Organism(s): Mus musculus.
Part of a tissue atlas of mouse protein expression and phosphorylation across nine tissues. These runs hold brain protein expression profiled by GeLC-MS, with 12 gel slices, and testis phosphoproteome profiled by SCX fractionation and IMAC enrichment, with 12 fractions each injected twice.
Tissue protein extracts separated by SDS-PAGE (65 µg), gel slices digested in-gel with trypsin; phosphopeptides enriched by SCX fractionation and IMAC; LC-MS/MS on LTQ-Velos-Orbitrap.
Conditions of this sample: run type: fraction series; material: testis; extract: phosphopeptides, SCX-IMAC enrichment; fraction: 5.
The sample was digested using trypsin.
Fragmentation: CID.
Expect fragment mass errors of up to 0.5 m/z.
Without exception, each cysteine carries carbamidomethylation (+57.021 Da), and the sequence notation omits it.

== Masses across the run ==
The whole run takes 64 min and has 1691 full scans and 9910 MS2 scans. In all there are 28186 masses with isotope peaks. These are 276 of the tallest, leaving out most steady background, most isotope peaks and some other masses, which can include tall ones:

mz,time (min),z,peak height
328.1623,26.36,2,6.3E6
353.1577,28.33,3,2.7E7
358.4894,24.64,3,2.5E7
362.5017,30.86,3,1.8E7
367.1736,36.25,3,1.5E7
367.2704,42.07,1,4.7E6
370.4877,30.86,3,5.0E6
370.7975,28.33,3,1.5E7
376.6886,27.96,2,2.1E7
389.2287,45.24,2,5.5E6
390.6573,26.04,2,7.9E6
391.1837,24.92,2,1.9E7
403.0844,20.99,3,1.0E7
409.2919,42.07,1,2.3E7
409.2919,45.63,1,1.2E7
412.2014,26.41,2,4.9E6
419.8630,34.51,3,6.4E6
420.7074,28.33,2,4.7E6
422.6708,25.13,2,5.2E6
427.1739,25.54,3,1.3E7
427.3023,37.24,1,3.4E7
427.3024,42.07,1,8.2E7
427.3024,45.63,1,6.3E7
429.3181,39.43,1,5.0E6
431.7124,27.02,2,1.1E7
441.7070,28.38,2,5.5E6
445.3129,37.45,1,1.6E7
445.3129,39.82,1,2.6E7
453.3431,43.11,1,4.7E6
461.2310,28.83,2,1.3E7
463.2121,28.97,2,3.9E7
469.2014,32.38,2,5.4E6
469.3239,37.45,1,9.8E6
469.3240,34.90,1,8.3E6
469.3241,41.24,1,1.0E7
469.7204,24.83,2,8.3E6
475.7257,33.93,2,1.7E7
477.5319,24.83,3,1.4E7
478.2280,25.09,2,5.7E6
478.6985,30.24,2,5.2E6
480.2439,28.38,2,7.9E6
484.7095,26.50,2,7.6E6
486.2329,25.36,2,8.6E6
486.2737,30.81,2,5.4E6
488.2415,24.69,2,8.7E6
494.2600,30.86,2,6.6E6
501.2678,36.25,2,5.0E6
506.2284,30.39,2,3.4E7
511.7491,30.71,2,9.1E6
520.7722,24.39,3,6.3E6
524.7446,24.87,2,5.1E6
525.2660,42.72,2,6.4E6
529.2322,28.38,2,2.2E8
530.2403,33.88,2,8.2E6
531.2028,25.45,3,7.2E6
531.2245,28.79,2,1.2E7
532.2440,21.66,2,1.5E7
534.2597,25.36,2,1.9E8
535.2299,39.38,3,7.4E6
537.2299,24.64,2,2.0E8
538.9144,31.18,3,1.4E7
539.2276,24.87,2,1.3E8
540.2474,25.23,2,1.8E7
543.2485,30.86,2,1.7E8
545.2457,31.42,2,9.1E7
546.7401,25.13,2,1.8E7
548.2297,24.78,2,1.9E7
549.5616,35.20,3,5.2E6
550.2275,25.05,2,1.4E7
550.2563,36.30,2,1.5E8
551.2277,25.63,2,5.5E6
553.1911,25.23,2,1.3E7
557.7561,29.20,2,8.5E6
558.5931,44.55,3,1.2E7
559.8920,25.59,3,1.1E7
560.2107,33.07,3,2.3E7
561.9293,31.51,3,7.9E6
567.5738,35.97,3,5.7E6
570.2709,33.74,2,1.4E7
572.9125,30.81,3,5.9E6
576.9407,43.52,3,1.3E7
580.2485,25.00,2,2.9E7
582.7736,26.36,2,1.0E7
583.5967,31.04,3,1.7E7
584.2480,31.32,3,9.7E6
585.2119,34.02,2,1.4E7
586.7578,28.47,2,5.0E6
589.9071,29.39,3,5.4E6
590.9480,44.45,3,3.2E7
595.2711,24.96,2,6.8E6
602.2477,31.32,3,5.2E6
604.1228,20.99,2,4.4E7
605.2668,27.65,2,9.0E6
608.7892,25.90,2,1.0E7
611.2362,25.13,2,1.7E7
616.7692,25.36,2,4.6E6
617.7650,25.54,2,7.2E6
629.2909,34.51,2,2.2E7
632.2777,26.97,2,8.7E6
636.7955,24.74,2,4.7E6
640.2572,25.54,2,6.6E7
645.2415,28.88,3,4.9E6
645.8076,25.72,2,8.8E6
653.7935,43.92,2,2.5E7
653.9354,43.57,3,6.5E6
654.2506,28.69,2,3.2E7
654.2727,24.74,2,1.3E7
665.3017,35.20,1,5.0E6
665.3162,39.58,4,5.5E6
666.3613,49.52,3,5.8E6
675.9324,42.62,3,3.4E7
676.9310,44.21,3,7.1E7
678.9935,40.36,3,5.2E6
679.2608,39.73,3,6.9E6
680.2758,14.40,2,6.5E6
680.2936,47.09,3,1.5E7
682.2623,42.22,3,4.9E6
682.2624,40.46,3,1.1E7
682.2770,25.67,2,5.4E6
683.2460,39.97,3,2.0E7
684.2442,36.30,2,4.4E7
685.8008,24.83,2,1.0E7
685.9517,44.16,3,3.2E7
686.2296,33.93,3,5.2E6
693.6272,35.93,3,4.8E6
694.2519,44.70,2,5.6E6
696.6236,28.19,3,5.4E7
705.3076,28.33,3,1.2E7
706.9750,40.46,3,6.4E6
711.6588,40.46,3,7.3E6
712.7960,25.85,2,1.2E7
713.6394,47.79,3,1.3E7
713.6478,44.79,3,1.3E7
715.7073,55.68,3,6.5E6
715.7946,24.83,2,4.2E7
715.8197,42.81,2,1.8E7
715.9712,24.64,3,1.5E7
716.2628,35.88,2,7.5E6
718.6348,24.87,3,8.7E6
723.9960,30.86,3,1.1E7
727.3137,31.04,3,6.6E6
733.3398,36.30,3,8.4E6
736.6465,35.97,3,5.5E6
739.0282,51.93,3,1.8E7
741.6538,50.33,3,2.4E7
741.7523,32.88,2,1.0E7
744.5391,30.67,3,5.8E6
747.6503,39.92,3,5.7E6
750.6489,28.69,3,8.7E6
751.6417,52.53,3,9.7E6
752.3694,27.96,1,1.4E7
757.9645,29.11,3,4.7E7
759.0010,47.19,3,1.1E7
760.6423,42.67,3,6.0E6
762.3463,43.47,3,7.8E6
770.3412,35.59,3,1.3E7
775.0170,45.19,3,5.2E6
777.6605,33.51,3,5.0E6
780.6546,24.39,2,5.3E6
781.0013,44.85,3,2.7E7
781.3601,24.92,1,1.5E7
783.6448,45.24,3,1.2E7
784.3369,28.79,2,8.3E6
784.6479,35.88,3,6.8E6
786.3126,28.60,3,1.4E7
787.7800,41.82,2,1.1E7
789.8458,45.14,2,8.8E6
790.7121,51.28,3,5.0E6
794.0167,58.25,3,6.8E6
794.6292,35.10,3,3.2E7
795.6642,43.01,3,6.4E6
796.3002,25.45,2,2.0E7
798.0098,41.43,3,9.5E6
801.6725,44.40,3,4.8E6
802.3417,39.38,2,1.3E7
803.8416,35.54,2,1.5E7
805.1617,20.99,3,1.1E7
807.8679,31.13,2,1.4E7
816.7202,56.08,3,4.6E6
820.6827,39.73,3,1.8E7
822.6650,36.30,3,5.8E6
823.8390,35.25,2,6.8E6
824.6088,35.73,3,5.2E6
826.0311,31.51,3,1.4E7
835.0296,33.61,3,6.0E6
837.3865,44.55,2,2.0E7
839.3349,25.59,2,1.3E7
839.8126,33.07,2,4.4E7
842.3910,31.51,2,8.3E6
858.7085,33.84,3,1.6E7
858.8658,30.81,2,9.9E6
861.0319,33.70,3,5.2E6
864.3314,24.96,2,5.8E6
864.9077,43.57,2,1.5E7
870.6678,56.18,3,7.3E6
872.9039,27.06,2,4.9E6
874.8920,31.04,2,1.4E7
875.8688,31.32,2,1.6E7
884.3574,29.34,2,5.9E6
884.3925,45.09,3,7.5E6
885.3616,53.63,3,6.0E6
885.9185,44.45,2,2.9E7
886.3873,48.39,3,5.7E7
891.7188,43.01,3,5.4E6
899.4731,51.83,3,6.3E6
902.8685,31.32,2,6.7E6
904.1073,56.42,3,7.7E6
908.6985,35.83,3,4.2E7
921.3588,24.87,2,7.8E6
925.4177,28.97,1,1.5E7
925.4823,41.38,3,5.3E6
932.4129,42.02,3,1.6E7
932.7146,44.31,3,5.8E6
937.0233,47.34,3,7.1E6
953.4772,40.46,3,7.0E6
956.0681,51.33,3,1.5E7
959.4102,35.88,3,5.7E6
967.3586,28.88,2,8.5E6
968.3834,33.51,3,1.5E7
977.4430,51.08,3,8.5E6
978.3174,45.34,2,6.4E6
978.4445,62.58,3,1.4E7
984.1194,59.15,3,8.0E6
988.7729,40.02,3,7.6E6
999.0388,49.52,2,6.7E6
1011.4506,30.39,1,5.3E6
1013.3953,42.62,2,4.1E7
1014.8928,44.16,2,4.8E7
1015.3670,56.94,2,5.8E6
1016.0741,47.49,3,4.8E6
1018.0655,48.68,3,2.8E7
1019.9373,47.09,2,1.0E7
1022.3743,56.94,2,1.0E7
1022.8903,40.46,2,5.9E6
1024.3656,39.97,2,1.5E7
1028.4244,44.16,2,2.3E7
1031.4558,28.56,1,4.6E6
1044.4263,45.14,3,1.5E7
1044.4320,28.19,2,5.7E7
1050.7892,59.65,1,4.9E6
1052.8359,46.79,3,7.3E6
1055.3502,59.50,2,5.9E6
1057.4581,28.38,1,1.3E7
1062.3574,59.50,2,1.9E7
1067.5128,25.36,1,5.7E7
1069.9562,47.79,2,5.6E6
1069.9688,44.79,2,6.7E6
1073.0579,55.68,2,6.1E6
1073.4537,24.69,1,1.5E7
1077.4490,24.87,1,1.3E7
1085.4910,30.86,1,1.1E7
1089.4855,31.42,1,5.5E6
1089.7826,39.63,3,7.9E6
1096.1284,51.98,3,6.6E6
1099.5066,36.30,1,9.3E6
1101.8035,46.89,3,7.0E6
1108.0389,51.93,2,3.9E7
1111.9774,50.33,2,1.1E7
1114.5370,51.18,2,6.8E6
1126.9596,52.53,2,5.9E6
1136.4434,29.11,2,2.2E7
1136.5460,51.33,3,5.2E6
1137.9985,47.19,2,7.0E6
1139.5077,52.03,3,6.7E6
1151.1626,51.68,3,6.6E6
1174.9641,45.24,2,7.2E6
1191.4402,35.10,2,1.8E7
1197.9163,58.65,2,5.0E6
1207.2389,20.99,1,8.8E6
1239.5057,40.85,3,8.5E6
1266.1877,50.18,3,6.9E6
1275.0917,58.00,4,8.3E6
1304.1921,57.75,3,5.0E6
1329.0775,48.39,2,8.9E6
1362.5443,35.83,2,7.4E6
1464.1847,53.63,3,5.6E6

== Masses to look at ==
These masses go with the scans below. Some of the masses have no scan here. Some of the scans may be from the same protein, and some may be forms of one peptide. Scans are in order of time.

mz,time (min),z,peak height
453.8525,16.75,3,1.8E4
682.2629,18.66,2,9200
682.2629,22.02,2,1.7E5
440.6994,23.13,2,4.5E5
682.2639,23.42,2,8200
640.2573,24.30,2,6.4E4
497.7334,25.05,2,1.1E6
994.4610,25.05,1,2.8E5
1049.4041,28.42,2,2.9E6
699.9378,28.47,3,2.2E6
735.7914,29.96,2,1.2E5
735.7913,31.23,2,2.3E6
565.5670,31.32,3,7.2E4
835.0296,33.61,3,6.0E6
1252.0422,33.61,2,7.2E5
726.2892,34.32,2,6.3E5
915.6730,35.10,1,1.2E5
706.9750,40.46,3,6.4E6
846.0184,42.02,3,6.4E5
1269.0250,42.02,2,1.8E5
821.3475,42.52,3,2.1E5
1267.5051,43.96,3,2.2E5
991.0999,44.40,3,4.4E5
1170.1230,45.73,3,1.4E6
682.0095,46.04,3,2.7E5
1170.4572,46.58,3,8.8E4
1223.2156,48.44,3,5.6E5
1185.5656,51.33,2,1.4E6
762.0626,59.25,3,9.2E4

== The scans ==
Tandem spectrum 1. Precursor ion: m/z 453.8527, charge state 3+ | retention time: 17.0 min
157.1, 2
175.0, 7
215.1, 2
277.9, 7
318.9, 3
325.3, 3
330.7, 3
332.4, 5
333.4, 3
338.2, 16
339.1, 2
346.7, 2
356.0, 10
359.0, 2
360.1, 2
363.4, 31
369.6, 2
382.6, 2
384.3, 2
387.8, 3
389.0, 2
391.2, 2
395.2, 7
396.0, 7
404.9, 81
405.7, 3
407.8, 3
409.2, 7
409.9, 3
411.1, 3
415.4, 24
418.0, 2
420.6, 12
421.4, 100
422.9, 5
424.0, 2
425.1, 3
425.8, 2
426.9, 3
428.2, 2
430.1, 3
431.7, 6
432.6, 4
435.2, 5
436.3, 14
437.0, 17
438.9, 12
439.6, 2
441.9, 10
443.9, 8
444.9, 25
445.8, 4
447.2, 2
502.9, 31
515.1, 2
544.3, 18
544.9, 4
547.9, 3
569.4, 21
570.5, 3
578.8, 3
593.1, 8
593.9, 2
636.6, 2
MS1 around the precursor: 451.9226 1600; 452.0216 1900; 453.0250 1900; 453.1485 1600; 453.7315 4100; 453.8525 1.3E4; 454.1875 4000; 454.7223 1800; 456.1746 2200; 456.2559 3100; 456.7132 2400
Likeliest peptide: none found

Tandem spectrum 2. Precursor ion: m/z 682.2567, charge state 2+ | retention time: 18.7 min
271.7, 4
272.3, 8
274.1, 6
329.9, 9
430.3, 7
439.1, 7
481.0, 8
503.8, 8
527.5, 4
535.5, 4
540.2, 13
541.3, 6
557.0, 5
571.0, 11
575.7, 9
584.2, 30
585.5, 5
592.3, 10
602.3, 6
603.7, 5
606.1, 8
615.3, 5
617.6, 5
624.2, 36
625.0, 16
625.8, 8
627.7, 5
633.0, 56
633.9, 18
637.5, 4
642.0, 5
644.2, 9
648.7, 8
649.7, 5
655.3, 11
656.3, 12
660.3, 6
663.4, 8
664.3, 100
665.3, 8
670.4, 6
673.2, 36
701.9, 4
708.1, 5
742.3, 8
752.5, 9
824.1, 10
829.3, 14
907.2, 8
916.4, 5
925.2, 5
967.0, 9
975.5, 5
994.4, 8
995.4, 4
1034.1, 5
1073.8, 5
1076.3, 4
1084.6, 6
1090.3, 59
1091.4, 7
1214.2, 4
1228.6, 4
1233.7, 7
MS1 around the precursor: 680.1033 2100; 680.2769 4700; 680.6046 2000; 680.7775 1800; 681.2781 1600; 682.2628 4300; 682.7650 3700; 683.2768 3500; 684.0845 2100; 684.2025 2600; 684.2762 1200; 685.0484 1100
Likeliest peptide: LCSSSSSDTS[Phospho]PR [0.90]
Fragment matches: 272.3 = y2, 274.1 = b2, 430.3 = b4-H2O, 439.1 = y3, 540.2 = y4, 541.3 = y4 M+1, 633.0 = precursor-H3PO4^2, 644.2 = y6-H3PO4, 655.3 = y5, 673.2 = precursor-H2O^2, 742.3 = y6, 824.1 = b8, 829.3 = y7, 916.4 = y8, 925.2 = b9, 994.4 = b10-H3PO4, 995.4 = b10-H3PO4 M+1, 1090.3 = y10

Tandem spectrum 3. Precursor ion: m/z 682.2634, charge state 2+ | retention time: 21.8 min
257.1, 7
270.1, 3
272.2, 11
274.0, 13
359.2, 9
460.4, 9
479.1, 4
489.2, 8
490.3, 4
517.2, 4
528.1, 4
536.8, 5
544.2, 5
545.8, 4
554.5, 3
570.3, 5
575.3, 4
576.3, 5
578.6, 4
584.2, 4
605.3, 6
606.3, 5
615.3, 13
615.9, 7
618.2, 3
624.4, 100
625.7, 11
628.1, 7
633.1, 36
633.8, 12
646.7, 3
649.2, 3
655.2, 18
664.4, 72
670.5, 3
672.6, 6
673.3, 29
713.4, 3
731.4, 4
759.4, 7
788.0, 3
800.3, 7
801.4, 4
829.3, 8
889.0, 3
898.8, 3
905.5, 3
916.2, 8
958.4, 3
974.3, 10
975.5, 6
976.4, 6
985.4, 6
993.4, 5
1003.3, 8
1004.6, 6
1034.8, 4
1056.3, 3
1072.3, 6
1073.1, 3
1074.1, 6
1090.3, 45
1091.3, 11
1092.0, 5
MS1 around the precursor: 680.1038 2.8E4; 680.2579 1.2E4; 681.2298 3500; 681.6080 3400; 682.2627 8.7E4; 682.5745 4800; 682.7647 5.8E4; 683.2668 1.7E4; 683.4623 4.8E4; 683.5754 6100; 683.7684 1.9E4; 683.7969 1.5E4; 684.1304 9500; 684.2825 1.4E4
Same precursor as scan 2, but 3 min later. A modification may sit on another residue here, which would move the fragments between the two sites. Recurring here: scan 2's b2, y2, y7, y8 and y10.
Likeliest peptide: LCSSSSS[Phospho]DTSPR [0.55] / LCSSSS[Phospho]SDTSPR [0.30] / LCSSSSSDT[Phospho]SPR [0.05]
Too few site-determining ions to place the modification firmly.
Fragment matches, taking the likeliest candidate: 272.2 = y2, 274.0 = b2, 359.2 = y3, 460.4 = y4, 517.2 = b5-H2O, 575.3 = y5, 625.7 = y11^2, 633.1 = precursor-H3PO4^2, 673.3 = precursor-H2O^2, 731.4 = y7-H3PO4, 829.3 = y7, 905.5 = y9-H3PO4, 916.2 = y8, 985.4 = y9-H2O, 1003.3 = y9, 1072.3 = y10-H2O, 1073.1 = y10-H2O M+1, 1090.3 = y10

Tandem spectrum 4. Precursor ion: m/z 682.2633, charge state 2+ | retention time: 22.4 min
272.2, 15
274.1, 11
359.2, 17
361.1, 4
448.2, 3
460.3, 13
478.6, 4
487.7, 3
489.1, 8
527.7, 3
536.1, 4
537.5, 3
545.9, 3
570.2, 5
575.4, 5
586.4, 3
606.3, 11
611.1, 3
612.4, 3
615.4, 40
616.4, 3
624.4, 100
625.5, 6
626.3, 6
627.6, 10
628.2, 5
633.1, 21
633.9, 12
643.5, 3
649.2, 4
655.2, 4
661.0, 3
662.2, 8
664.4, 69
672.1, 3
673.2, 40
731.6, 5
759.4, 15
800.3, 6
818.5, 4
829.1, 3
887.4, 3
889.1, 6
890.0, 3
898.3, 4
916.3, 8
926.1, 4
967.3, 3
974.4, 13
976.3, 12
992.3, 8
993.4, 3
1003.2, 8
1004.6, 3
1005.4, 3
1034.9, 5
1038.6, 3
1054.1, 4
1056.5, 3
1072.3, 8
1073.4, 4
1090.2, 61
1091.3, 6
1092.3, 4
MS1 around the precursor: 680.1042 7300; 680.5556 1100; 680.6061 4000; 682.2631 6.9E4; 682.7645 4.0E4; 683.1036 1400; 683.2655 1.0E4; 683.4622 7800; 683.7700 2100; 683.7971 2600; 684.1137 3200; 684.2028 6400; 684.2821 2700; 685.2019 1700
The same precursor as scan 2, but 4 min later. A modification may sit on another residue here, which would move the fragments between the two sites. The peaks in common include that scan's b2, y2, y7, y8 and y10.
Likeliest peptide: LCSSSS[Phospho]SDTSPR [0.70] / LCSSS[Phospho]SSDTSPR [0.15] / LCSSSSS[Phospho]DTSPR [0.10]
Too few site-determining ions to place the modification firmly.
Fragment matches, taking the likeliest candidate: 272.2 = y2, 274.1 = b2, 359.2 = y3, 361.1 = b3, 448.2 = b4, 460.3 = y4, 575.4 = y5, 633.1 = precursor-H3PO4^2, 662.2 = y6, 673.2 = precursor-H2O^2, 829.1 = y7, 898.3 = y8-H2O, 916.3 = y8, 992.3 = y10-H3PO4, 993.4 = y10-H3PO4 M+1, 1003.2 = y9, 1005.4 = b9, 1072.3 = y10-H2O, 1090.2 = y10

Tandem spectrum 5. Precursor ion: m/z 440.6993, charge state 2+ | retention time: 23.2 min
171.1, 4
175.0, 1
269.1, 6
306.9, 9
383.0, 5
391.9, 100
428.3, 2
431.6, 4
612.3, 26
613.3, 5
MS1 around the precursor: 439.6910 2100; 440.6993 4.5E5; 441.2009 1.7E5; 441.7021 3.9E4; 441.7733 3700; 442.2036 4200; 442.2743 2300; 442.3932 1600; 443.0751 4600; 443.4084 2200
Likeliest peptide: ST[Phospho]PSGPVR [0.55] / S[Phospho]TPSGPVR [0.35]
Too few site-determining ions to place the modification firmly.
Fragment matches, taking the likeliest candidate: 171.1 = b2-H3PO4, 175.0 = y1, 269.1 = b2, 306.9 = y6^2, 391.9 = precursor-H3PO4^2, 428.3 = y4, 431.6 = precursor-H2O^2, 612.3 = y6, 613.3 = y6 M+1

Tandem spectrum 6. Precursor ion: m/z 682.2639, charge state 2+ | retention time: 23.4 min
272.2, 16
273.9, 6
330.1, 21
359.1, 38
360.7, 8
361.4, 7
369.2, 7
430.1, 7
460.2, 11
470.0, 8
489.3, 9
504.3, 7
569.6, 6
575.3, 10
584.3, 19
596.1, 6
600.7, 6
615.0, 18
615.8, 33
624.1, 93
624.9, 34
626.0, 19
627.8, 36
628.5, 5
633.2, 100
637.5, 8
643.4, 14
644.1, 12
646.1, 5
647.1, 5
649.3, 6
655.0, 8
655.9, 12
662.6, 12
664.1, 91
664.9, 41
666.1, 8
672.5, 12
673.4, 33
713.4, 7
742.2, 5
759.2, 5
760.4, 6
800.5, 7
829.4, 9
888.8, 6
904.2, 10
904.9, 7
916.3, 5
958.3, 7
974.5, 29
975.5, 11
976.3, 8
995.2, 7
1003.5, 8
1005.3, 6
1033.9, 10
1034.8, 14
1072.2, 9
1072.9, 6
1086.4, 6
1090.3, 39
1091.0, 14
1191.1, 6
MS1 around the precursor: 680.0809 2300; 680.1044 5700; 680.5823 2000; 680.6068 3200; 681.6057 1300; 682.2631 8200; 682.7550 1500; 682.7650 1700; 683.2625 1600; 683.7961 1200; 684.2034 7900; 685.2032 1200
Likeliest peptide: LCSSSSS[Phospho]DTSPR [0.50] / LCSSSS[Phospho]SDTSPR [0.30] / LCSSS[Phospho]SSDTSPR [0.15]
Too few site-determining ions to place the modification firmly.
Fragment matches, taking the likeliest candidate: 272.2 = y2, 273.9 = b2, 359.1 = y3, 430.1 = b4-H2O, 460.2 = y4, 575.3 = y5, 633.2 = precursor-H3PO4^2, 673.4 = precursor-H2O^2, 742.2 = y6, 829.4 = y7, 904.2 = b8, 916.3 = y8, 1003.5 = y9, 1005.3 = b9, 1090.3 = y10

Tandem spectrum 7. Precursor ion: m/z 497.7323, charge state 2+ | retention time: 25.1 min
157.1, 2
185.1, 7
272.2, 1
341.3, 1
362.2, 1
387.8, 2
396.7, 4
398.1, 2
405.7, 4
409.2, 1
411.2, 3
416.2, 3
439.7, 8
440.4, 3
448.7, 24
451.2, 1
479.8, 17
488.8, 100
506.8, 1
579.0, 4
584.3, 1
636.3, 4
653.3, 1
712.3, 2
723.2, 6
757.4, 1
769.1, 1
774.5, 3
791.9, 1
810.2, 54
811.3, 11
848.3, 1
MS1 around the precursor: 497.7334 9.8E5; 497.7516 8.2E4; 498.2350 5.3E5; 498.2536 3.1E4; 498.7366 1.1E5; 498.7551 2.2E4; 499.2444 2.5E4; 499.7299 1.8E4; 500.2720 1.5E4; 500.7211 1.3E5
Likeliest peptide: ALSSGPAS[Phospho]PK [0.99]
Fragment matches: 157.1 = a2, 185.1 = b2, 396.7 = y8-H2O^2, 398.1 = b5-H2O, 405.7 = y8^2, 411.2 = y3, 416.2 = b5, 448.7 = precursor-H3PO4^2, 488.8 = precursor-H2O^2, 636.3 = y6, 653.3 = b8-H3PO4, 712.3 = y8-H3PO4, 810.2 = y8, 811.3 = y8 M+1, 848.3 = b9

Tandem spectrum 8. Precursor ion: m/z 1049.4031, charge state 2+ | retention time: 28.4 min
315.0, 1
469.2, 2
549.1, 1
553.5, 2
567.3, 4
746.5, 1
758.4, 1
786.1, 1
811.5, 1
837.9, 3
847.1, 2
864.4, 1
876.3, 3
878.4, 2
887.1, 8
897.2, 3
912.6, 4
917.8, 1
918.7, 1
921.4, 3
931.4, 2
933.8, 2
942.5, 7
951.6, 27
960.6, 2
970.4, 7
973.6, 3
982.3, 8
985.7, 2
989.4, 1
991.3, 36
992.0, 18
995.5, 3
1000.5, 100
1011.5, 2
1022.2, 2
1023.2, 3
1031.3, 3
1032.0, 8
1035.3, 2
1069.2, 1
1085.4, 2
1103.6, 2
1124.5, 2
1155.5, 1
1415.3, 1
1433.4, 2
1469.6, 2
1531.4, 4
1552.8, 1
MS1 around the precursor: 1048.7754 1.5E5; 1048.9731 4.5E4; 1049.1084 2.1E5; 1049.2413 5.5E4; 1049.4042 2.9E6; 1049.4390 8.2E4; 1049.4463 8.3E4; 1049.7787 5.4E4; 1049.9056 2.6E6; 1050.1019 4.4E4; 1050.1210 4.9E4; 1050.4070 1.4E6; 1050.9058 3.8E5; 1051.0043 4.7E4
Likeliest peptide: SAS[Phospho]SDTSEELNSQDS[Phospho]PKR [0.85]
Fragment matches: 567.3 = y4, 837.9 = y15-H3PO4^2, 876.3 = b9-H3PO4, 887.1 = y15^2, 921.4 = y16-H3PO4^2, 970.4 = y16^2, 989.4 = b10-H3PO4, 1000.5 = precursor-H3PO4^2, 1011.5 = y8, 1103.6 = b11-H3PO4, 1124.5 = y9, 1155.5 = y10-H3PO4, 1469.6 = y12

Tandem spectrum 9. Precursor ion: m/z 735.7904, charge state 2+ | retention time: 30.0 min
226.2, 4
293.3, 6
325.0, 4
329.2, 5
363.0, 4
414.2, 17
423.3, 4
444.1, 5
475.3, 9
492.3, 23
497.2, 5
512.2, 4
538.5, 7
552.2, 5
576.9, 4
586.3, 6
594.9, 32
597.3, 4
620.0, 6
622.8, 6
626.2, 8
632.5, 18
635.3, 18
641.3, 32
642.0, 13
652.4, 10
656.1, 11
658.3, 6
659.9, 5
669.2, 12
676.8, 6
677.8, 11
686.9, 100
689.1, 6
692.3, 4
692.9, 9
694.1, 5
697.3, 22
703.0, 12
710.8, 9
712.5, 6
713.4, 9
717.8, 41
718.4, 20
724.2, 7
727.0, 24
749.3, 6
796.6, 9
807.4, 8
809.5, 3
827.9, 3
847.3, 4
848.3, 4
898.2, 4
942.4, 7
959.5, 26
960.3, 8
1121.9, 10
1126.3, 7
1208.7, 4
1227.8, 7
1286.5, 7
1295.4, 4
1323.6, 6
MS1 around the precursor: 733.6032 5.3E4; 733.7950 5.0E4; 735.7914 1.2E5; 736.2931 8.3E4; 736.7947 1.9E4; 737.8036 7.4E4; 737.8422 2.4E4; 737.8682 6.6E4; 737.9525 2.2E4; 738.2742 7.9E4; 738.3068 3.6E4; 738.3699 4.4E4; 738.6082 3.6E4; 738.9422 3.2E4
Likeliest peptide: SPCS[Phospho]PLNCGSSPK [0.95]
Fragment matches: 226.2 = y2-H2O, 414.2 = b4-H3PO4, 475.3 = y5, 512.2 = b4, 594.9 = y11-H3PO4^2, 635.3 = y6, 686.9 = precursor-H3PO4^2, 692.3 = y12^2, 727.0 = precursor-H2O^2, 749.3 = y7, 898.2 = b8-H3PO4, 942.4 = y9-NH3, 959.5 = y9, 960.3 = y9 M+1, 1286.5 = y11

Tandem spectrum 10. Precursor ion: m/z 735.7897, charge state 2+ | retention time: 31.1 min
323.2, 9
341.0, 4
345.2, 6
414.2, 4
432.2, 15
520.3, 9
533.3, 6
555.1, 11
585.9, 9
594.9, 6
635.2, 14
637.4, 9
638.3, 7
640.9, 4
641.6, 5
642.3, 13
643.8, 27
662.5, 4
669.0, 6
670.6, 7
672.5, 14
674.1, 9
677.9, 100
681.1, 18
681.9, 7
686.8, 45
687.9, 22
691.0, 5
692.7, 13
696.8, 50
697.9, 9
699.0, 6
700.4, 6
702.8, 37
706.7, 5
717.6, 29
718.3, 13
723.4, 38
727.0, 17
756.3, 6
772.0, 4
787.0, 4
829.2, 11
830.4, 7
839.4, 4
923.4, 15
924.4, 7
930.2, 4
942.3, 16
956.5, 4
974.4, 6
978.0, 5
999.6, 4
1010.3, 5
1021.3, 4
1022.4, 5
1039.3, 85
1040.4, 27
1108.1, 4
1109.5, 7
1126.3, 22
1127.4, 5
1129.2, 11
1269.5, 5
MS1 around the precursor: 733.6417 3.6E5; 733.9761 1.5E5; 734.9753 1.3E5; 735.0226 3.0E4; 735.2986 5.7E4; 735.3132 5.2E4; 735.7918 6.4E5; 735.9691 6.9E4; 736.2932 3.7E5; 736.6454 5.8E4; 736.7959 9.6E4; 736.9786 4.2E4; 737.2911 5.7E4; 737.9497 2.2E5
Likeliest peptide: SPCSPLNCGSS[Phospho]PK [0.75] / SPCSPLNCGS[Phospho]SPK [0.20]
Too few site-determining ions to place the modification firmly.
Fragment matches, taking the likeliest candidate: 432.2 = b4, 520.3 = y9^2, 555.1 = y5, 642.3 = b6, 643.8 = y11^2, 686.8 = precursor-H3PO4^2, 692.7 = y12^2, 727.0 = precursor-H2O^2, 756.3 = b7, 829.2 = y7, 942.3 = y8, 1021.3 = y9-H2O, 1022.4 = y9-NH3, 1039.3 = y9, 1040.4 = y9 M+1, 1126.3 = y10, 1127.4 = y10 M+1, 1129.2 = b11-H3PO4

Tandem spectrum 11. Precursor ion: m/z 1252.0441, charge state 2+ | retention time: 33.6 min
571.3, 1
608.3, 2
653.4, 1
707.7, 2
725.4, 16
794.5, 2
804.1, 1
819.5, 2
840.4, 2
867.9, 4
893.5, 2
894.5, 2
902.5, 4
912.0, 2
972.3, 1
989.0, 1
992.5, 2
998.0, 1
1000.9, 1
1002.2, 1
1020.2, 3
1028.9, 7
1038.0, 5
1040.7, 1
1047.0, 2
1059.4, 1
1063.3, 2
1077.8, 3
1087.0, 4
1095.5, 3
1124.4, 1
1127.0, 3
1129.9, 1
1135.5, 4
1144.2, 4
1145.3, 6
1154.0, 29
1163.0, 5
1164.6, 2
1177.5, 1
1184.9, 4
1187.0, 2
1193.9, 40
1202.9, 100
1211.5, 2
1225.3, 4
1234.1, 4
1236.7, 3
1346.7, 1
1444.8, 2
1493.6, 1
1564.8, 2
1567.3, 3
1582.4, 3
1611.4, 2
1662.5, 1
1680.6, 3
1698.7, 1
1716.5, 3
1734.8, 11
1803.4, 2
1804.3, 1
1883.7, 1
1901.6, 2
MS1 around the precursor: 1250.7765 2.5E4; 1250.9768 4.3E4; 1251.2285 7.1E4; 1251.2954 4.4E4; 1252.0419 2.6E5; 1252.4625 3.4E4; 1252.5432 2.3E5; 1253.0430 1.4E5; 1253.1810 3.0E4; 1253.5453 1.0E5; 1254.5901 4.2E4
Likeliest peptide: SQDATVS[Phospho]PGSEQSEKS[Phospho]PGPIVSR [0.90]
Fragment matches: 725.4 = y7, 794.5 = y8-H3PO4, 867.9 = y16^2, 902.5 = y17-H3PO4^2, 1038.0 = y20-H3PO4^2, 1087.0 = y20^2, 1095.5 = y21-H3PO4^2, 1135.5 = y21-H2O^2, 1202.9 = precursor-H3PO4^2, 1236.7 = y11, 1680.6 = b16-H3PO4, 1734.8 = y16

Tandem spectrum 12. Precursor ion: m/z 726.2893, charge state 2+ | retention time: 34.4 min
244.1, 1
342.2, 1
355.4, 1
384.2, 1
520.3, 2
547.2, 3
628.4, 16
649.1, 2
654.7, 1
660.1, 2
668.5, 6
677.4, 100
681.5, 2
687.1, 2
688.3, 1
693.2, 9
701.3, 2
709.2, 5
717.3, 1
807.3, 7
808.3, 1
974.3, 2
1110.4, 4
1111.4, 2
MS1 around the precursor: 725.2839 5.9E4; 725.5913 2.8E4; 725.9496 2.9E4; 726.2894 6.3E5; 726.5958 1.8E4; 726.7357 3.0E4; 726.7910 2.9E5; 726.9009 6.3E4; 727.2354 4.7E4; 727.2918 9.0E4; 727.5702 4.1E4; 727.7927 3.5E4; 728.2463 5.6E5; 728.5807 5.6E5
Likeliest peptide: SNLYS[Phospho]PPRDS[Phospho]R [0.95]
Fragment matches: 244.1 = y2-H3PO4, 342.2 = y2, 547.2 = b5-H3PO4, 628.4 = b5-NH3, 677.4 = precursor-H3PO4^2, 693.2 = y5-NH3, 709.2 = y6-H3PO4, 807.3 = y6, 808.3 = y6 M+1, 1110.4 = b9, 1111.4 = b9 M+1

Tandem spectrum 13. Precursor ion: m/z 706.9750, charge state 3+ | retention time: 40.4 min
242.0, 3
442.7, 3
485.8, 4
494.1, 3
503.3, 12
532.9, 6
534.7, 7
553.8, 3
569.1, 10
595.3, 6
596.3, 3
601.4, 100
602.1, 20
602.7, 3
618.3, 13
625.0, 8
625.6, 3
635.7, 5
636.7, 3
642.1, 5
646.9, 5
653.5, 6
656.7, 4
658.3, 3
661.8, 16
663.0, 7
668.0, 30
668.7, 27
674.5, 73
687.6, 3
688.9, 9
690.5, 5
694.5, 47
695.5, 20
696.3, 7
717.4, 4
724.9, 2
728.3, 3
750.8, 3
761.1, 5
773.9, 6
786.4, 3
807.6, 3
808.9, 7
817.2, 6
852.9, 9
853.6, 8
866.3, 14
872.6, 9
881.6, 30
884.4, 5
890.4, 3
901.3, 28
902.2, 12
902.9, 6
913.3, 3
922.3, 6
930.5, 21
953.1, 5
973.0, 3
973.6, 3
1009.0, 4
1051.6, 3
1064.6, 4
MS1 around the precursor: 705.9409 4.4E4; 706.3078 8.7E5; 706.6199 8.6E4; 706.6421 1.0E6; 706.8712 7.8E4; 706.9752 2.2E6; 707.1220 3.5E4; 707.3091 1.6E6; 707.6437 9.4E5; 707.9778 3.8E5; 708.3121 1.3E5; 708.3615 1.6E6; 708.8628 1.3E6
Likeliest peptide: LQEELDRS[Phospho]PS[Phospho]SVDGSAIR [0.65] / LQEELDRS[Phospho]PSS[Phospho]VDGSAIR [0.25] / LQEELDRSPS[Phospho]S[Phospho]VDGSAIR [0.05]
Too few site-determining ions to place the modification firmly.
Fragment matches, taking the likeliest candidate: 242.0 = b2, 485.8 = y10-H3PO4^2, 503.3 = y5, 595.3 = b5-H2O, 601.4 = y6-NH3, 618.3 = y6 or y11^2, 658.3 = b10^2, 674.5 = precursor-H3PO4^3, 717.4 = y7, 728.3 = b6, 786.4 = y8-H2O, 808.9 = b13^2, 884.4 = b7, 890.4 = y16-H3PO4^2, 930.5 = y16-H2O^2, 973.0 = b17^2

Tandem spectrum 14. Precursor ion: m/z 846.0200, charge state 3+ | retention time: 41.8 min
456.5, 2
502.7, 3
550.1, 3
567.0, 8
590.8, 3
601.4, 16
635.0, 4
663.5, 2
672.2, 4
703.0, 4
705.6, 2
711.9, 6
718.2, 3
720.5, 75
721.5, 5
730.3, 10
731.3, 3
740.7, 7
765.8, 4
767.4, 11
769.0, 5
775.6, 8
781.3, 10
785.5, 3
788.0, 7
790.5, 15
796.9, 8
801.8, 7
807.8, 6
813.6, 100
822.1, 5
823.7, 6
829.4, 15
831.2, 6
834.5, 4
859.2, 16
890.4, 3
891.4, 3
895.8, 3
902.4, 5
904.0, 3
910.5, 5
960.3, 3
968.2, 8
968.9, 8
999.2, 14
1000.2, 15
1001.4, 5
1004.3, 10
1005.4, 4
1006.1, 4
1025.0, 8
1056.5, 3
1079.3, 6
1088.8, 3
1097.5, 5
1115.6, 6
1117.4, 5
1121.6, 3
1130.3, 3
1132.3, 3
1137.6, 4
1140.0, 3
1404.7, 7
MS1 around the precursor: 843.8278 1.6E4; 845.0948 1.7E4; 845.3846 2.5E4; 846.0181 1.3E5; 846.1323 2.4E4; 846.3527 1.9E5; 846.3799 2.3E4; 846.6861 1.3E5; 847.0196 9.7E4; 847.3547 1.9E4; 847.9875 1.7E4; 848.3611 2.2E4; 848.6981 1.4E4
Likeliest peptide: SHPCT[Phospho]PVGT[Phospho]PPLQNCEPIESR [0.65] / S[Phospho]HPCTPVGT[Phospho]PPLQNCEPIESR [0.20] / S[Phospho]HPCT[Phospho]PVGTPPLQNCEPIESR [0.15]
Too few site-determining ions to place the modification firmly.
Fragment matches, taking the likeliest candidate: 601.4 = y5, 720.5 = y12^2, 730.3 = y6, 731.3 = y6 M+1, 790.5 = y14-H3PO4^2, 813.6 = precursor-H3PO4^3, 823.7 = b14^2, 859.2 = b7, 890.4 = y7, 904.0 = b15^2, 999.2 = b9-H3PO4, 1004.3 = y8, 1005.4 = y8 M+1, 1079.3 = b9-H2O, 1404.7 = b12

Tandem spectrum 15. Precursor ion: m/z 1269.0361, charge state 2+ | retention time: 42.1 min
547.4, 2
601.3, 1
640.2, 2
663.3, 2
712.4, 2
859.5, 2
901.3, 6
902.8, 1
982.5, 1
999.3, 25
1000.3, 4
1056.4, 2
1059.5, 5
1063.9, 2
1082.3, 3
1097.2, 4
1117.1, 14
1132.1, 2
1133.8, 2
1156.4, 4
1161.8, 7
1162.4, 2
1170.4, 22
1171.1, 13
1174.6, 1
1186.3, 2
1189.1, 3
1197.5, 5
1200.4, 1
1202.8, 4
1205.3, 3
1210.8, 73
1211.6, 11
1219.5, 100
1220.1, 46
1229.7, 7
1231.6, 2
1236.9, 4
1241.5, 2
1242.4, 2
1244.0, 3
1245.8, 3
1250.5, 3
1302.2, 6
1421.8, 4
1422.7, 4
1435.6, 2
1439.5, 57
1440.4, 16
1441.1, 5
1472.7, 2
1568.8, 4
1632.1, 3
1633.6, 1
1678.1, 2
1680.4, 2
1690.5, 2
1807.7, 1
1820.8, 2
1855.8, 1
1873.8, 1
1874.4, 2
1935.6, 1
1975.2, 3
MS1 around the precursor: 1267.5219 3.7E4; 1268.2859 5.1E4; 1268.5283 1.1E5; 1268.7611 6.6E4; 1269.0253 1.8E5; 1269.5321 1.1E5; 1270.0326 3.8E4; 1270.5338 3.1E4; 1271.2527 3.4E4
Likeliest peptide: SHPCT[Phospho]PVGT[Phospho]PPLQNCEPIESR at M+1 [0.50] / S[Phospho]HPCTPVGT[Phospho]PPLQNCEPIESR at M+1 [0.25]
Too few site-determining ions to place the modification firmly.
Fragment matches, taking the likeliest candidate: 601.3 = y5, 663.3 = b5, 999.3 = b9-H3PO4, 1000.3 = b9-H3PO4 M+1, 1097.2 = b9, 1156.4 = y19^2, 1219.5 = precursor-H3PO4^2, 1421.8 = y12-H2O, 1439.5 = y12, 1440.4 = y12 M+1

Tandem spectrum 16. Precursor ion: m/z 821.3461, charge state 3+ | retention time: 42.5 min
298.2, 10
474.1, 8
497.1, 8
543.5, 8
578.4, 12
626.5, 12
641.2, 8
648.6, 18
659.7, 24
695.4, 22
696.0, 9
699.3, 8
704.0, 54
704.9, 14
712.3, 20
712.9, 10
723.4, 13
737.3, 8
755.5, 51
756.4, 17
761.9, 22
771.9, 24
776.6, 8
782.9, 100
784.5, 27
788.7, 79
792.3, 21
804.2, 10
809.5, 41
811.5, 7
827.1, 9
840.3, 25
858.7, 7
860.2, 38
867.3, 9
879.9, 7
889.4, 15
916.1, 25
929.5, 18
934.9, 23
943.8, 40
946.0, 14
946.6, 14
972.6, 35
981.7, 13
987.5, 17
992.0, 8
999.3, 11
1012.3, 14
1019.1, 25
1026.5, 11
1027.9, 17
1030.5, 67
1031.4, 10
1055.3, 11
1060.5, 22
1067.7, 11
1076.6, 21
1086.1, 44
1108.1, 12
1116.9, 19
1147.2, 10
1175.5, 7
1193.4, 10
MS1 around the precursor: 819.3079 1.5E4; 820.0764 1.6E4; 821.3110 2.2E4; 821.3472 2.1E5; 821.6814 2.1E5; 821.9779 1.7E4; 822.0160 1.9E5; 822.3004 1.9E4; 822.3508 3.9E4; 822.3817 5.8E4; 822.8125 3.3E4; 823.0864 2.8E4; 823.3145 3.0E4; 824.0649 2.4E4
Likeliest peptide: SWESSS[Phospho]PVDRPELEAAS[Phospho]PTTR [0.60] / SWES[Phospho]SSPVDRPELEAAS[Phospho]PTTR [0.25] / SWESS[Phospho]SPVDRPELEAAS[Phospho]PTTR [0.05] / S[Phospho]WESSSPVDRPELEAAS[Phospho]PTTR [0.05]
Too few site-determining ions to place the modification firmly.
Fragment matches, taking the likeliest candidate: 474.1 = y4, 543.5 = y5-H3PO4, 626.5 = y11^2, 641.2 = y5, 704.0 = y12^2, 712.3 = y6, 712.9 = y13-H3PO4^2, 761.9 = y13^2, 788.7 = precursor-H3PO4^3, 827.1 = b15-H3PO4^2, 840.3 = b14^2, 860.2 = y15^2, 943.8 = y16^2, 946.0 = b17-H3PO4^2, 981.7 = y18-H3PO4^2, 1030.5 = y18^2, 1055.3 = b9

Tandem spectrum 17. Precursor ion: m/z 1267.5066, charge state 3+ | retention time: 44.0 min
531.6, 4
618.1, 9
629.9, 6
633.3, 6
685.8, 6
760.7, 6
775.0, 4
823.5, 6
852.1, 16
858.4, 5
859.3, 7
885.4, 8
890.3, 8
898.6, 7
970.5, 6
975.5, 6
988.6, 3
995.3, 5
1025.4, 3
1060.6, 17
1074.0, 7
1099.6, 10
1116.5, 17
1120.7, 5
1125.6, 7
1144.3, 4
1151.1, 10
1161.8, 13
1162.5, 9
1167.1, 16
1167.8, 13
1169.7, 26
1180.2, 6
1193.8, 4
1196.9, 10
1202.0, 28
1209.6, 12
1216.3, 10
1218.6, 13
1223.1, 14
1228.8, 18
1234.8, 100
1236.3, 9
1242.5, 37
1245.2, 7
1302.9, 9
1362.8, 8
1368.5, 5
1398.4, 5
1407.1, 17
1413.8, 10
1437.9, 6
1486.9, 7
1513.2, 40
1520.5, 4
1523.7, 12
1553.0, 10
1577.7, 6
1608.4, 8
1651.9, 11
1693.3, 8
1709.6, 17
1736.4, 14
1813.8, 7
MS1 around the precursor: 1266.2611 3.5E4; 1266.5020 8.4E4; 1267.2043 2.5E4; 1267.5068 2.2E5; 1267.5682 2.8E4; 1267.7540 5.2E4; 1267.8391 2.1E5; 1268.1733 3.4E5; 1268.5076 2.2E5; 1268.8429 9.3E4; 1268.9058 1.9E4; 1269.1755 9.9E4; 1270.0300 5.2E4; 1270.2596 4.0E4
Likeliest peptide: NS[Phospho]T[Phospho]PSEPDSGQGPPAEEEEGEEEAAKEEAEAQGVR [0.35] / NST[Phospho]PS[Phospho]EPDSGQGPPAEEEEGEEEAAKEEAEAQGVR [0.35] / NS[Phospho]TPS[Phospho]EPDSGQGPPAEEEEGEEEAAKEEAEAQGVR [0.15]
Too few site-determining ions to place the modification firmly.
Fragment matches, taking the likeliest candidate: 823.5 = y15^2, 852.1 = y16^2, 859.3 = y8, 890.3 = b8-H3PO4, 970.5 = y9-H2O, 988.6 = y9, 1099.6 = y10-NH3, 1116.5 = y10, 1162.5 = b11-H3PO4, 1169.7 = y11-H2O, 1223.1 = b23-H3PO4^2, 1234.8 = precursor-H3PO4^3, 1242.5 = y23^2, 1407.1 = b26^2 or y27^2, 1486.9 = b28-H3PO4^2, 1513.2 = y29^2, 1577.7 = y30^2

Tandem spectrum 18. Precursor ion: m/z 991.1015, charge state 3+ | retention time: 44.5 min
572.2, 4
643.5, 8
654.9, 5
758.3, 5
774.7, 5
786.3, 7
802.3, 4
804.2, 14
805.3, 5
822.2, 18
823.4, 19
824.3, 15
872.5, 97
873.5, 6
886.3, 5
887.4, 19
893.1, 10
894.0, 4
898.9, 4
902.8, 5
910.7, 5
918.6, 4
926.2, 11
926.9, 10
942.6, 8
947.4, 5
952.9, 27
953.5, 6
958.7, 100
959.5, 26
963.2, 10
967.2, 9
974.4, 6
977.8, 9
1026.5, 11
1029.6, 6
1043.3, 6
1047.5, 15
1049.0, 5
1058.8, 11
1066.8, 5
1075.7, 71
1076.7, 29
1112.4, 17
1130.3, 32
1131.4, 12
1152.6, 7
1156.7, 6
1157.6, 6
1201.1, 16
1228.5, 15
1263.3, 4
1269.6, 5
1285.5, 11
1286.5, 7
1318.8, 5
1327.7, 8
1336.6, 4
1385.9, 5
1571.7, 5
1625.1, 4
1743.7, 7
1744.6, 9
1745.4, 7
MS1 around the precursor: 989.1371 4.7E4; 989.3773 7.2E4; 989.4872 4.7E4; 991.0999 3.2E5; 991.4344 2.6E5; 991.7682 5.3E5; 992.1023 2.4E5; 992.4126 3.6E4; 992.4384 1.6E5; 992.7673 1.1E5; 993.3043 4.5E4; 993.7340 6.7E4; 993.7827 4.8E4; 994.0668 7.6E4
Likeliest peptide: EAQDKSYPQT[Phospho]PPPS[Phospho]PSVDEPNMLVGK [0.85]
Fragment matches: 572.2 = b5, 758.3 = y7, 804.2 = b7-H2O, 822.2 = b7, 823.4 = y16-H3PO4^2, 872.5 = y16^2, 887.4 = y8, 926.9 = b16-H2O^2, 958.7 = precursor-H3PO4^3, 963.2 = y17^2, 977.8 = y18-H3PO4^2, 1026.5 = y19-H3PO4^2, 1029.6 = b9-H2O, 1047.5 = b9, 1058.8 = b19-H3PO4^2, 1075.7 = y19^2, 1130.3 = b10-H3PO4, 1131.4 = b10-H3PO4 M+1, 1228.5 = b10, 1269.6 = b22-H2O^2, 1285.5 = y12, 1286.5 = y12 M+1, 1743.7 = y16, 1744.6 = y16 M+1

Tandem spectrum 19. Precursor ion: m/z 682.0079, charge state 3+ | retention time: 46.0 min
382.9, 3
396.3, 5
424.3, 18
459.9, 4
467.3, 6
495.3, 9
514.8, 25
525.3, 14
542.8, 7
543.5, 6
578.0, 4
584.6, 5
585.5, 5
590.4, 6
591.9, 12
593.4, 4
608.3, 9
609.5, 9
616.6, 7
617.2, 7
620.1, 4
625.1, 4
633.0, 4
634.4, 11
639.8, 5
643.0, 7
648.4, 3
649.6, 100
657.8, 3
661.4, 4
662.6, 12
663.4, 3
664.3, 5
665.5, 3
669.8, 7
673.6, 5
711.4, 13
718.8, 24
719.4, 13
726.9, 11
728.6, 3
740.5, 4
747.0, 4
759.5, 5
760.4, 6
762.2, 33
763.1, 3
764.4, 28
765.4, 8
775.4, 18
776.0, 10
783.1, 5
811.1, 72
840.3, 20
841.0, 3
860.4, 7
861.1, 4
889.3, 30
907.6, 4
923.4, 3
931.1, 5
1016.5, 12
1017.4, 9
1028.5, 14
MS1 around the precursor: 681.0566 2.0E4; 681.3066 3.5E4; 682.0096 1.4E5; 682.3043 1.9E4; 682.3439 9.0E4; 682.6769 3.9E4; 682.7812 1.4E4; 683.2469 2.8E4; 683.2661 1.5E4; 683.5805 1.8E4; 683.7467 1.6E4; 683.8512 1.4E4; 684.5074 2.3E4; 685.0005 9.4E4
Likeliest peptide: GPLGVALART[Phospho]PS[Phospho]PAAGPVPR [0.99]
Fragment matches: 424.3 = b5, 459.9 = b10-H3PO4^2, 495.3 = b6, 514.8 = y10^2, 525.3 = y5, 591.9 = b12-H3PO4^2, 608.3 = b7, 634.4 = y12-H3PO4^2, 649.6 = precursor-H3PO4^3, 661.4 = b8-H2O, 669.8 = y13-H3PO4^2, 711.4 = b15-H3PO4^2, 718.8 = y13^2, 760.4 = b15^2, 762.2 = y15-H3PO4^2, 764.4 = y8, 765.4 = y8 M+1, 775.4 = y14^2, 811.1 = y15^2, 860.4 = y16^2, 889.3 = y17^2, 1016.5 = b10, 1017.4 = b10 M+1, 1028.5 = y10

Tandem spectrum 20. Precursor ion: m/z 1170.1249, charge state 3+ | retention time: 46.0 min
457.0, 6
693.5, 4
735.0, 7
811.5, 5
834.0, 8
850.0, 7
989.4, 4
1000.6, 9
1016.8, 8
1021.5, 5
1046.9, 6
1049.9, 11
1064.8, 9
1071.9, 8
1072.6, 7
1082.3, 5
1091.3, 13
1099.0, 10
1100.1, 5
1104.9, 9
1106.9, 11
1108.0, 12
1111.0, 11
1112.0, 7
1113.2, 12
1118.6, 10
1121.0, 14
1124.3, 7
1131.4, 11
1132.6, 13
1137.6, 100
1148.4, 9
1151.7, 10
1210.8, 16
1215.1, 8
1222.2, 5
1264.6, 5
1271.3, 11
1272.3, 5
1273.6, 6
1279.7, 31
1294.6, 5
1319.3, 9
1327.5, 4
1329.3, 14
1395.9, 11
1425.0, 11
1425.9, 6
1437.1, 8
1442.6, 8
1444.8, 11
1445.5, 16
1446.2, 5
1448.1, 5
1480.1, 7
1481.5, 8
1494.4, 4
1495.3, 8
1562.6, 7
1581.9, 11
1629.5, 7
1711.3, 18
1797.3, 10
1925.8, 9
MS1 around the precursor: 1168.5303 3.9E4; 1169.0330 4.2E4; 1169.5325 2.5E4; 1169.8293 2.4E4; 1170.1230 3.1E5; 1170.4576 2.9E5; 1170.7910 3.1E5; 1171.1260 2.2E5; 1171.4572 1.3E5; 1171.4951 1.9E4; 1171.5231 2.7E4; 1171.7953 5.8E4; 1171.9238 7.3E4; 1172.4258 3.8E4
Likeliest peptide: SCSGEVTMLCSAGAGDKPEEDPVS[Phospho]S[Phospho]EESTGFK [0.25] / SCSGEVTMLCSAGAGDKPEEDPVS[Phospho]SEES[Phospho]TGFK [0.20] / SCSGEVTMLCSAGAGDKPEEDPVSS[Phospho]EES[Phospho]TGFK [0.20] / SCSGEVTMLCSAGAGDKPEEDPVSSEES[Phospho]T[Phospho]GFK [0.10]
Too few site-determining ions to place the modification firmly.
Fragment matches, taking the likeliest candidate: 834.0 = b8-H2O, 850.0 = y15-H3PO4^2, 1082.3 = b21-H2O^2, 1091.3 = b21^2, 1113.2 = y20^2, 1137.6 = precursor-H3PO4^3, 1279.7 = y24-H3PO4^2, 1329.3 = y24^2, 1395.9 = y26-H3PO4^2, 1444.8 = y26^2, 1480.1 = b28-H3PO4^2, 1494.4 = y27^2, 1581.9 = y30-H3PO4^2, 1711.3 = y31^2 or b17, 1797.3 = y15

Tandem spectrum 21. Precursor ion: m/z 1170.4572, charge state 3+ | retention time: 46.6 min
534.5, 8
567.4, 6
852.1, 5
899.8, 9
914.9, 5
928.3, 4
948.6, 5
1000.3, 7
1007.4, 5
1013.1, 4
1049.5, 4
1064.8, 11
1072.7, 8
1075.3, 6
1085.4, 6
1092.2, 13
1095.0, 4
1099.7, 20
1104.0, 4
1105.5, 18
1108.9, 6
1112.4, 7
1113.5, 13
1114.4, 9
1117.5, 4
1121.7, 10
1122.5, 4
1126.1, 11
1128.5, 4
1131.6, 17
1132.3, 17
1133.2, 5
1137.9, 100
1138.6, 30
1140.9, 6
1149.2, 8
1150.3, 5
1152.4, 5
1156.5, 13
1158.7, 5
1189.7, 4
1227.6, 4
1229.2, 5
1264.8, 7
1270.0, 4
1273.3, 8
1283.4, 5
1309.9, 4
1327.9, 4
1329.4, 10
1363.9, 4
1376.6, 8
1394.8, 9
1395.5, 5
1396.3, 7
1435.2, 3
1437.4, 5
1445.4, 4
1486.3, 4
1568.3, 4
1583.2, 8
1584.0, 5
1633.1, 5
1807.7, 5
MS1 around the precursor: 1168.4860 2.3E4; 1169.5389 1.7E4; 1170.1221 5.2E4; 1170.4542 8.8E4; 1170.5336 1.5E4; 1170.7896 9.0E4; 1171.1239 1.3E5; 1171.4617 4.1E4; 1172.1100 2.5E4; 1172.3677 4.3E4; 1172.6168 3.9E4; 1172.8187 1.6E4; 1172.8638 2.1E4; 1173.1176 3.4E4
Likeliest peptide: SCSGEVTMLCSAGAGDKPEEDPVSS[Phospho]EES[Phospho]TGFK at M+1 [0.20] / SCSGEVTMLCSAGAGDKPEEDPVS[Phospho]SEES[Phospho]TGFK at M+1 [0.20] / SCSGEVTMLCSAGAGDKPEEDPVS[Phospho]S[Phospho]EESTGFK at M+1 [0.15] / SCSGEVTMLCSAGAGDKPEEDPVSS[Phospho]EEST[Phospho]GFK at M+1 [0.10]
Too few site-determining ions to place the modification firmly.
Fragment matches, taking the likeliest candidate: 1000.3 = y18-H3PO4^2, 1049.5 = y18^2, 1064.8 = y20-H3PO4^2, 1113.5 = y20^2, 1132.3 = y10-H3PO4, 1133.2 = y10-H3PO4 M+1, 1137.9 = precursor-H3PO4^3, 1149.2 = y21^2, 1189.7 = b23^2, 1283.4 = b12, 1329.4 = y24^2, 1394.8 = y25^2

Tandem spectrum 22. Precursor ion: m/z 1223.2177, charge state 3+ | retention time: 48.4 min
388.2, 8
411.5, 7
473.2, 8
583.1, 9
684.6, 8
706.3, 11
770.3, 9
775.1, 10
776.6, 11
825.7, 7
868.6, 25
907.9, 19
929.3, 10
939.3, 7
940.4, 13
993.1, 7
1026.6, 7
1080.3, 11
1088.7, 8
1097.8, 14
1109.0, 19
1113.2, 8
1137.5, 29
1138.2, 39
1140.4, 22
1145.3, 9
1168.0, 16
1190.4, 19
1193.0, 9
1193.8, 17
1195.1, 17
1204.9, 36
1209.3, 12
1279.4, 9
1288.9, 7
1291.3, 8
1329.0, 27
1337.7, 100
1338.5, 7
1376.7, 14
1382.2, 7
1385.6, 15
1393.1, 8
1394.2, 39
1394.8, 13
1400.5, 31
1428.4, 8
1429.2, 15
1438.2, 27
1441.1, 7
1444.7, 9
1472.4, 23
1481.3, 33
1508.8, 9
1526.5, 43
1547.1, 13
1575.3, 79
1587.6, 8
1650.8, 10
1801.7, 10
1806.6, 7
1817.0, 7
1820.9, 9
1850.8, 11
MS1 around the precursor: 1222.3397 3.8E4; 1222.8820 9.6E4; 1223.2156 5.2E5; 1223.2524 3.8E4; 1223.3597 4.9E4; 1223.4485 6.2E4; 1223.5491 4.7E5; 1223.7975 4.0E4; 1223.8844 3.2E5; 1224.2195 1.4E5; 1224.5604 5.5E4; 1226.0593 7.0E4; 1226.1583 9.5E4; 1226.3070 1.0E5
Likeliest peptide: ESTSLGMSSLPTSDGFDHPAPSGQSPEVGS[Phospho]PTSLAR at M+1 [0.50] / ESTSLGMSSLPTSDGFDHPAPSGQSPEVGSPTS[Phospho]LAR at M+1 [0.20] / ESTSLGMSSLPTSDGFDHPAPSGQSPEVGSPT[Phospho]SLAR at M+1 [0.10]
Too few site-determining ions to place the modification firmly.
Fragment matches, taking the likeliest candidate: 684.6 = y14-H3PO4^2, 706.3 = b7, 770.3 = y8-H3PO4, 776.6 = y16-H3PO4^2, 825.7 = y16^2, 868.6 = y8, 1026.6 = y20-H2O^2, 1088.7 = y22-H3PO4^2, 1109.0 = y21^2, 1137.5 = y22^2, 1190.4 = precursor-H3PO4^3, 1193.8 = y11 or b24^2, 1195.1 = y23^2, 1288.9 = y26-H3PO4^2, 1337.7 = y26^2, 1394.2 = y27^2, 1400.5 = b28^2, 1472.4 = y29-H2O^2, 1481.3 = y29^2, 1526.5 = y31-H3PO4^2, 1547.1 = y30^2, 1575.3 = y31^2

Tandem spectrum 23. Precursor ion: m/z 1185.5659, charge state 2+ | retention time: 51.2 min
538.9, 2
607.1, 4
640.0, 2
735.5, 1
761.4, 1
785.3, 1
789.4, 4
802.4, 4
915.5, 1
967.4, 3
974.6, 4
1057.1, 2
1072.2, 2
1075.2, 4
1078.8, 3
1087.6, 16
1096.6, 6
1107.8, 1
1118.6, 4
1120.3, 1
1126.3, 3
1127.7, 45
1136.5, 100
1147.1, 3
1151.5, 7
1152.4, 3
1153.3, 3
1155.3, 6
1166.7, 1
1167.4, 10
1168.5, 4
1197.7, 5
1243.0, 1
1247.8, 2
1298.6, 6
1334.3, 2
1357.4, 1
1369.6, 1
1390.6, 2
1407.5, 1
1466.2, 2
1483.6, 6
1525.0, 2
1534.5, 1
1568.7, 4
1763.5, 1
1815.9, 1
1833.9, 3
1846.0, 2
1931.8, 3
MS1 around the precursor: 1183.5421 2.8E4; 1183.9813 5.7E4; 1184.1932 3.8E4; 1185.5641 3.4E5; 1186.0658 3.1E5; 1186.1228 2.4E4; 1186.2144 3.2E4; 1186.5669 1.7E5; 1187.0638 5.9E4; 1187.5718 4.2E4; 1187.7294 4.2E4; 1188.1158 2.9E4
Likeliest peptide: TRT[Phospho]PAS[Phospho]INATPANINLADLTR [0.70] / T[Phospho]RTPAS[Phospho]INATPANINLADLTR [0.15] / T[Phospho]RT[Phospho]PASINATPANINLADLTR [0.05]
Too few site-determining ions to place the modification firmly.
Fragment matches, taking the likeliest candidate: 607.1 = b5, 789.4 = b7-H3PO4, 802.4 = y7, 915.5 = y8, 1057.1 = y19^2, 1072.2 = b9, 1075.2 = b10-H3PO4, 1136.5 = precursor-H3PO4^2, 1155.3 = b10-H2O, 1197.7 = y11, 1298.6 = y12, 1357.4 = b13-H3PO4, 1483.6 = y14, 1568.7 = b14, 1833.9 = y18-H3PO4, 1931.8 = y18

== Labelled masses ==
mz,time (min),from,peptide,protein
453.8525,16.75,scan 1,not assigned,-
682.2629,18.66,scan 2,LCSSSSSDTS[Phospho]PR,Zc3hc1
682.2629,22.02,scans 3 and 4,LCSSSS[Phospho]SDTSPR (site uncertain),Zc3hc1
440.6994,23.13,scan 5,ST[Phospho]PSGPVR (site uncertain),Rbmxl1
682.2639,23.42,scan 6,LCSSSSS[Phospho]DTSPR (site uncertain),Zc3hc1
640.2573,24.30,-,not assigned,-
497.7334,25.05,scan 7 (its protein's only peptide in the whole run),ALSSGPAS[Phospho]PK,Cry2 (rests on one peptide)
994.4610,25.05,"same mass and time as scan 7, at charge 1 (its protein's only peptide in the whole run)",ALSSGPAS[Phospho]PK,Cry2 (rests on one peptide)
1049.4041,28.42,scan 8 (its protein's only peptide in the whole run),SAS[Phospho]SDTSEELNSQDS[Phospho]PKR,Nherf1 (rests on one peptide)
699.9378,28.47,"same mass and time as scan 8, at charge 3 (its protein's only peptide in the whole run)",SAS[Phospho]SDTSEELNSQDS[Phospho]PKR,Nherf1 (rests on one peptide)
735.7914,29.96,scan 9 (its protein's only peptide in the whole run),SPCS[Phospho]PLNCGSSPK,Ptpdc1 (rests on one peptide)
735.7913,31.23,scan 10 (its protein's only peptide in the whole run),SPCSPLNCGSS[Phospho]PK (site uncertain),Ptpdc1 (rests on one peptide)
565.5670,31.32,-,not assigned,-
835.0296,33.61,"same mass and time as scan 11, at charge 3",SQDATVS[Phospho]PGSEQSEKS[Phospho]PGPIVSR,Zc3hc1
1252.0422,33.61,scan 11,SQDATVS[Phospho]PGSEQSEKS[Phospho]PGPIVSR,Zc3hc1
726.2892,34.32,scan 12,SNLYS[Phospho]PPRDS[Phospho]R,Efcab6
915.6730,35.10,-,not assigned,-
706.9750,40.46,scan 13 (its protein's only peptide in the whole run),LQEELDRS[Phospho]PS[Phospho]SVDGSAIR (site uncertain),Cfap119 (rests on one peptide)
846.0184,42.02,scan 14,SHPCT[Phospho]PVGT[Phospho]PPLQNCEPIESR (site uncertain),Efcab6
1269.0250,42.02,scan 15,SHPCT[Phospho]PVGT[Phospho]PPLQNCEPIESR at M+1 (only a guess),"Efcab6, if the peptide is right"
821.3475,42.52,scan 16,SWESSS[Phospho]PVDRPELEAAS[Phospho]PTTR (site uncertain),Zc3hc1
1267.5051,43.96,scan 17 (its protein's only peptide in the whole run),NS[Phospho]T[Phospho]PSEPDSGQGPPAEEEEGEEEAAKEEAEAQGVR (site uncertain),Hdgf (rests on one peptide)
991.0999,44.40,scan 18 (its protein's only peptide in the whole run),EAQDKSYPQT[Phospho]PPPS[Phospho]PSVDEPNMLVGK,Vps13d (rests on one peptide)
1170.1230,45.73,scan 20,SCSGEVTMLCSAGAGDKPEEDPVS[Phospho]S[Phospho]EESTGFK (only a guess),"Pwwp3a, if the peptide is right"
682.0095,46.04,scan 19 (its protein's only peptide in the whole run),GPLGVALART[Phospho]PS[Phospho]PAAGPVPR,Plcl2 (rests on one peptide)
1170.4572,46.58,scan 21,SCSGEVTMLCSAGAGDKPEEDPVSS[Phospho]EES[Phospho]TGFK at M+1 (only a guess),"Pwwp3a, if the peptide is right"
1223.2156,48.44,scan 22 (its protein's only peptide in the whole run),ESTSLGMSSLPTSDGFDHPAPSGQSPEVGS[Phospho]PTSLAR at M+1 (site uncertain),Ddi2 (rests on one peptide)
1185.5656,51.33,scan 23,TRT[Phospho]PAS[Phospho]INATPANINLADLTR (site uncertain),Supt6h
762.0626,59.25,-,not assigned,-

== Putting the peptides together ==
- Scans 2, 3, 4, 6, 11 and 16: 3 peptides of Zinc finger C3HC-type protein 1 (Zc3hc1, Q80YV2). These scans cover residues 328-350, 353-373 and 404-415 of its 501 residues.
- Scans 12 and 14: 2 peptides of EF-hand calcium-binding domain-containing protein 6 (Efcab6, Q6P1E8). These scans cover residues 1294-1304 and 1311-1331 of its 1516 residues. Scan 15 may belong here too.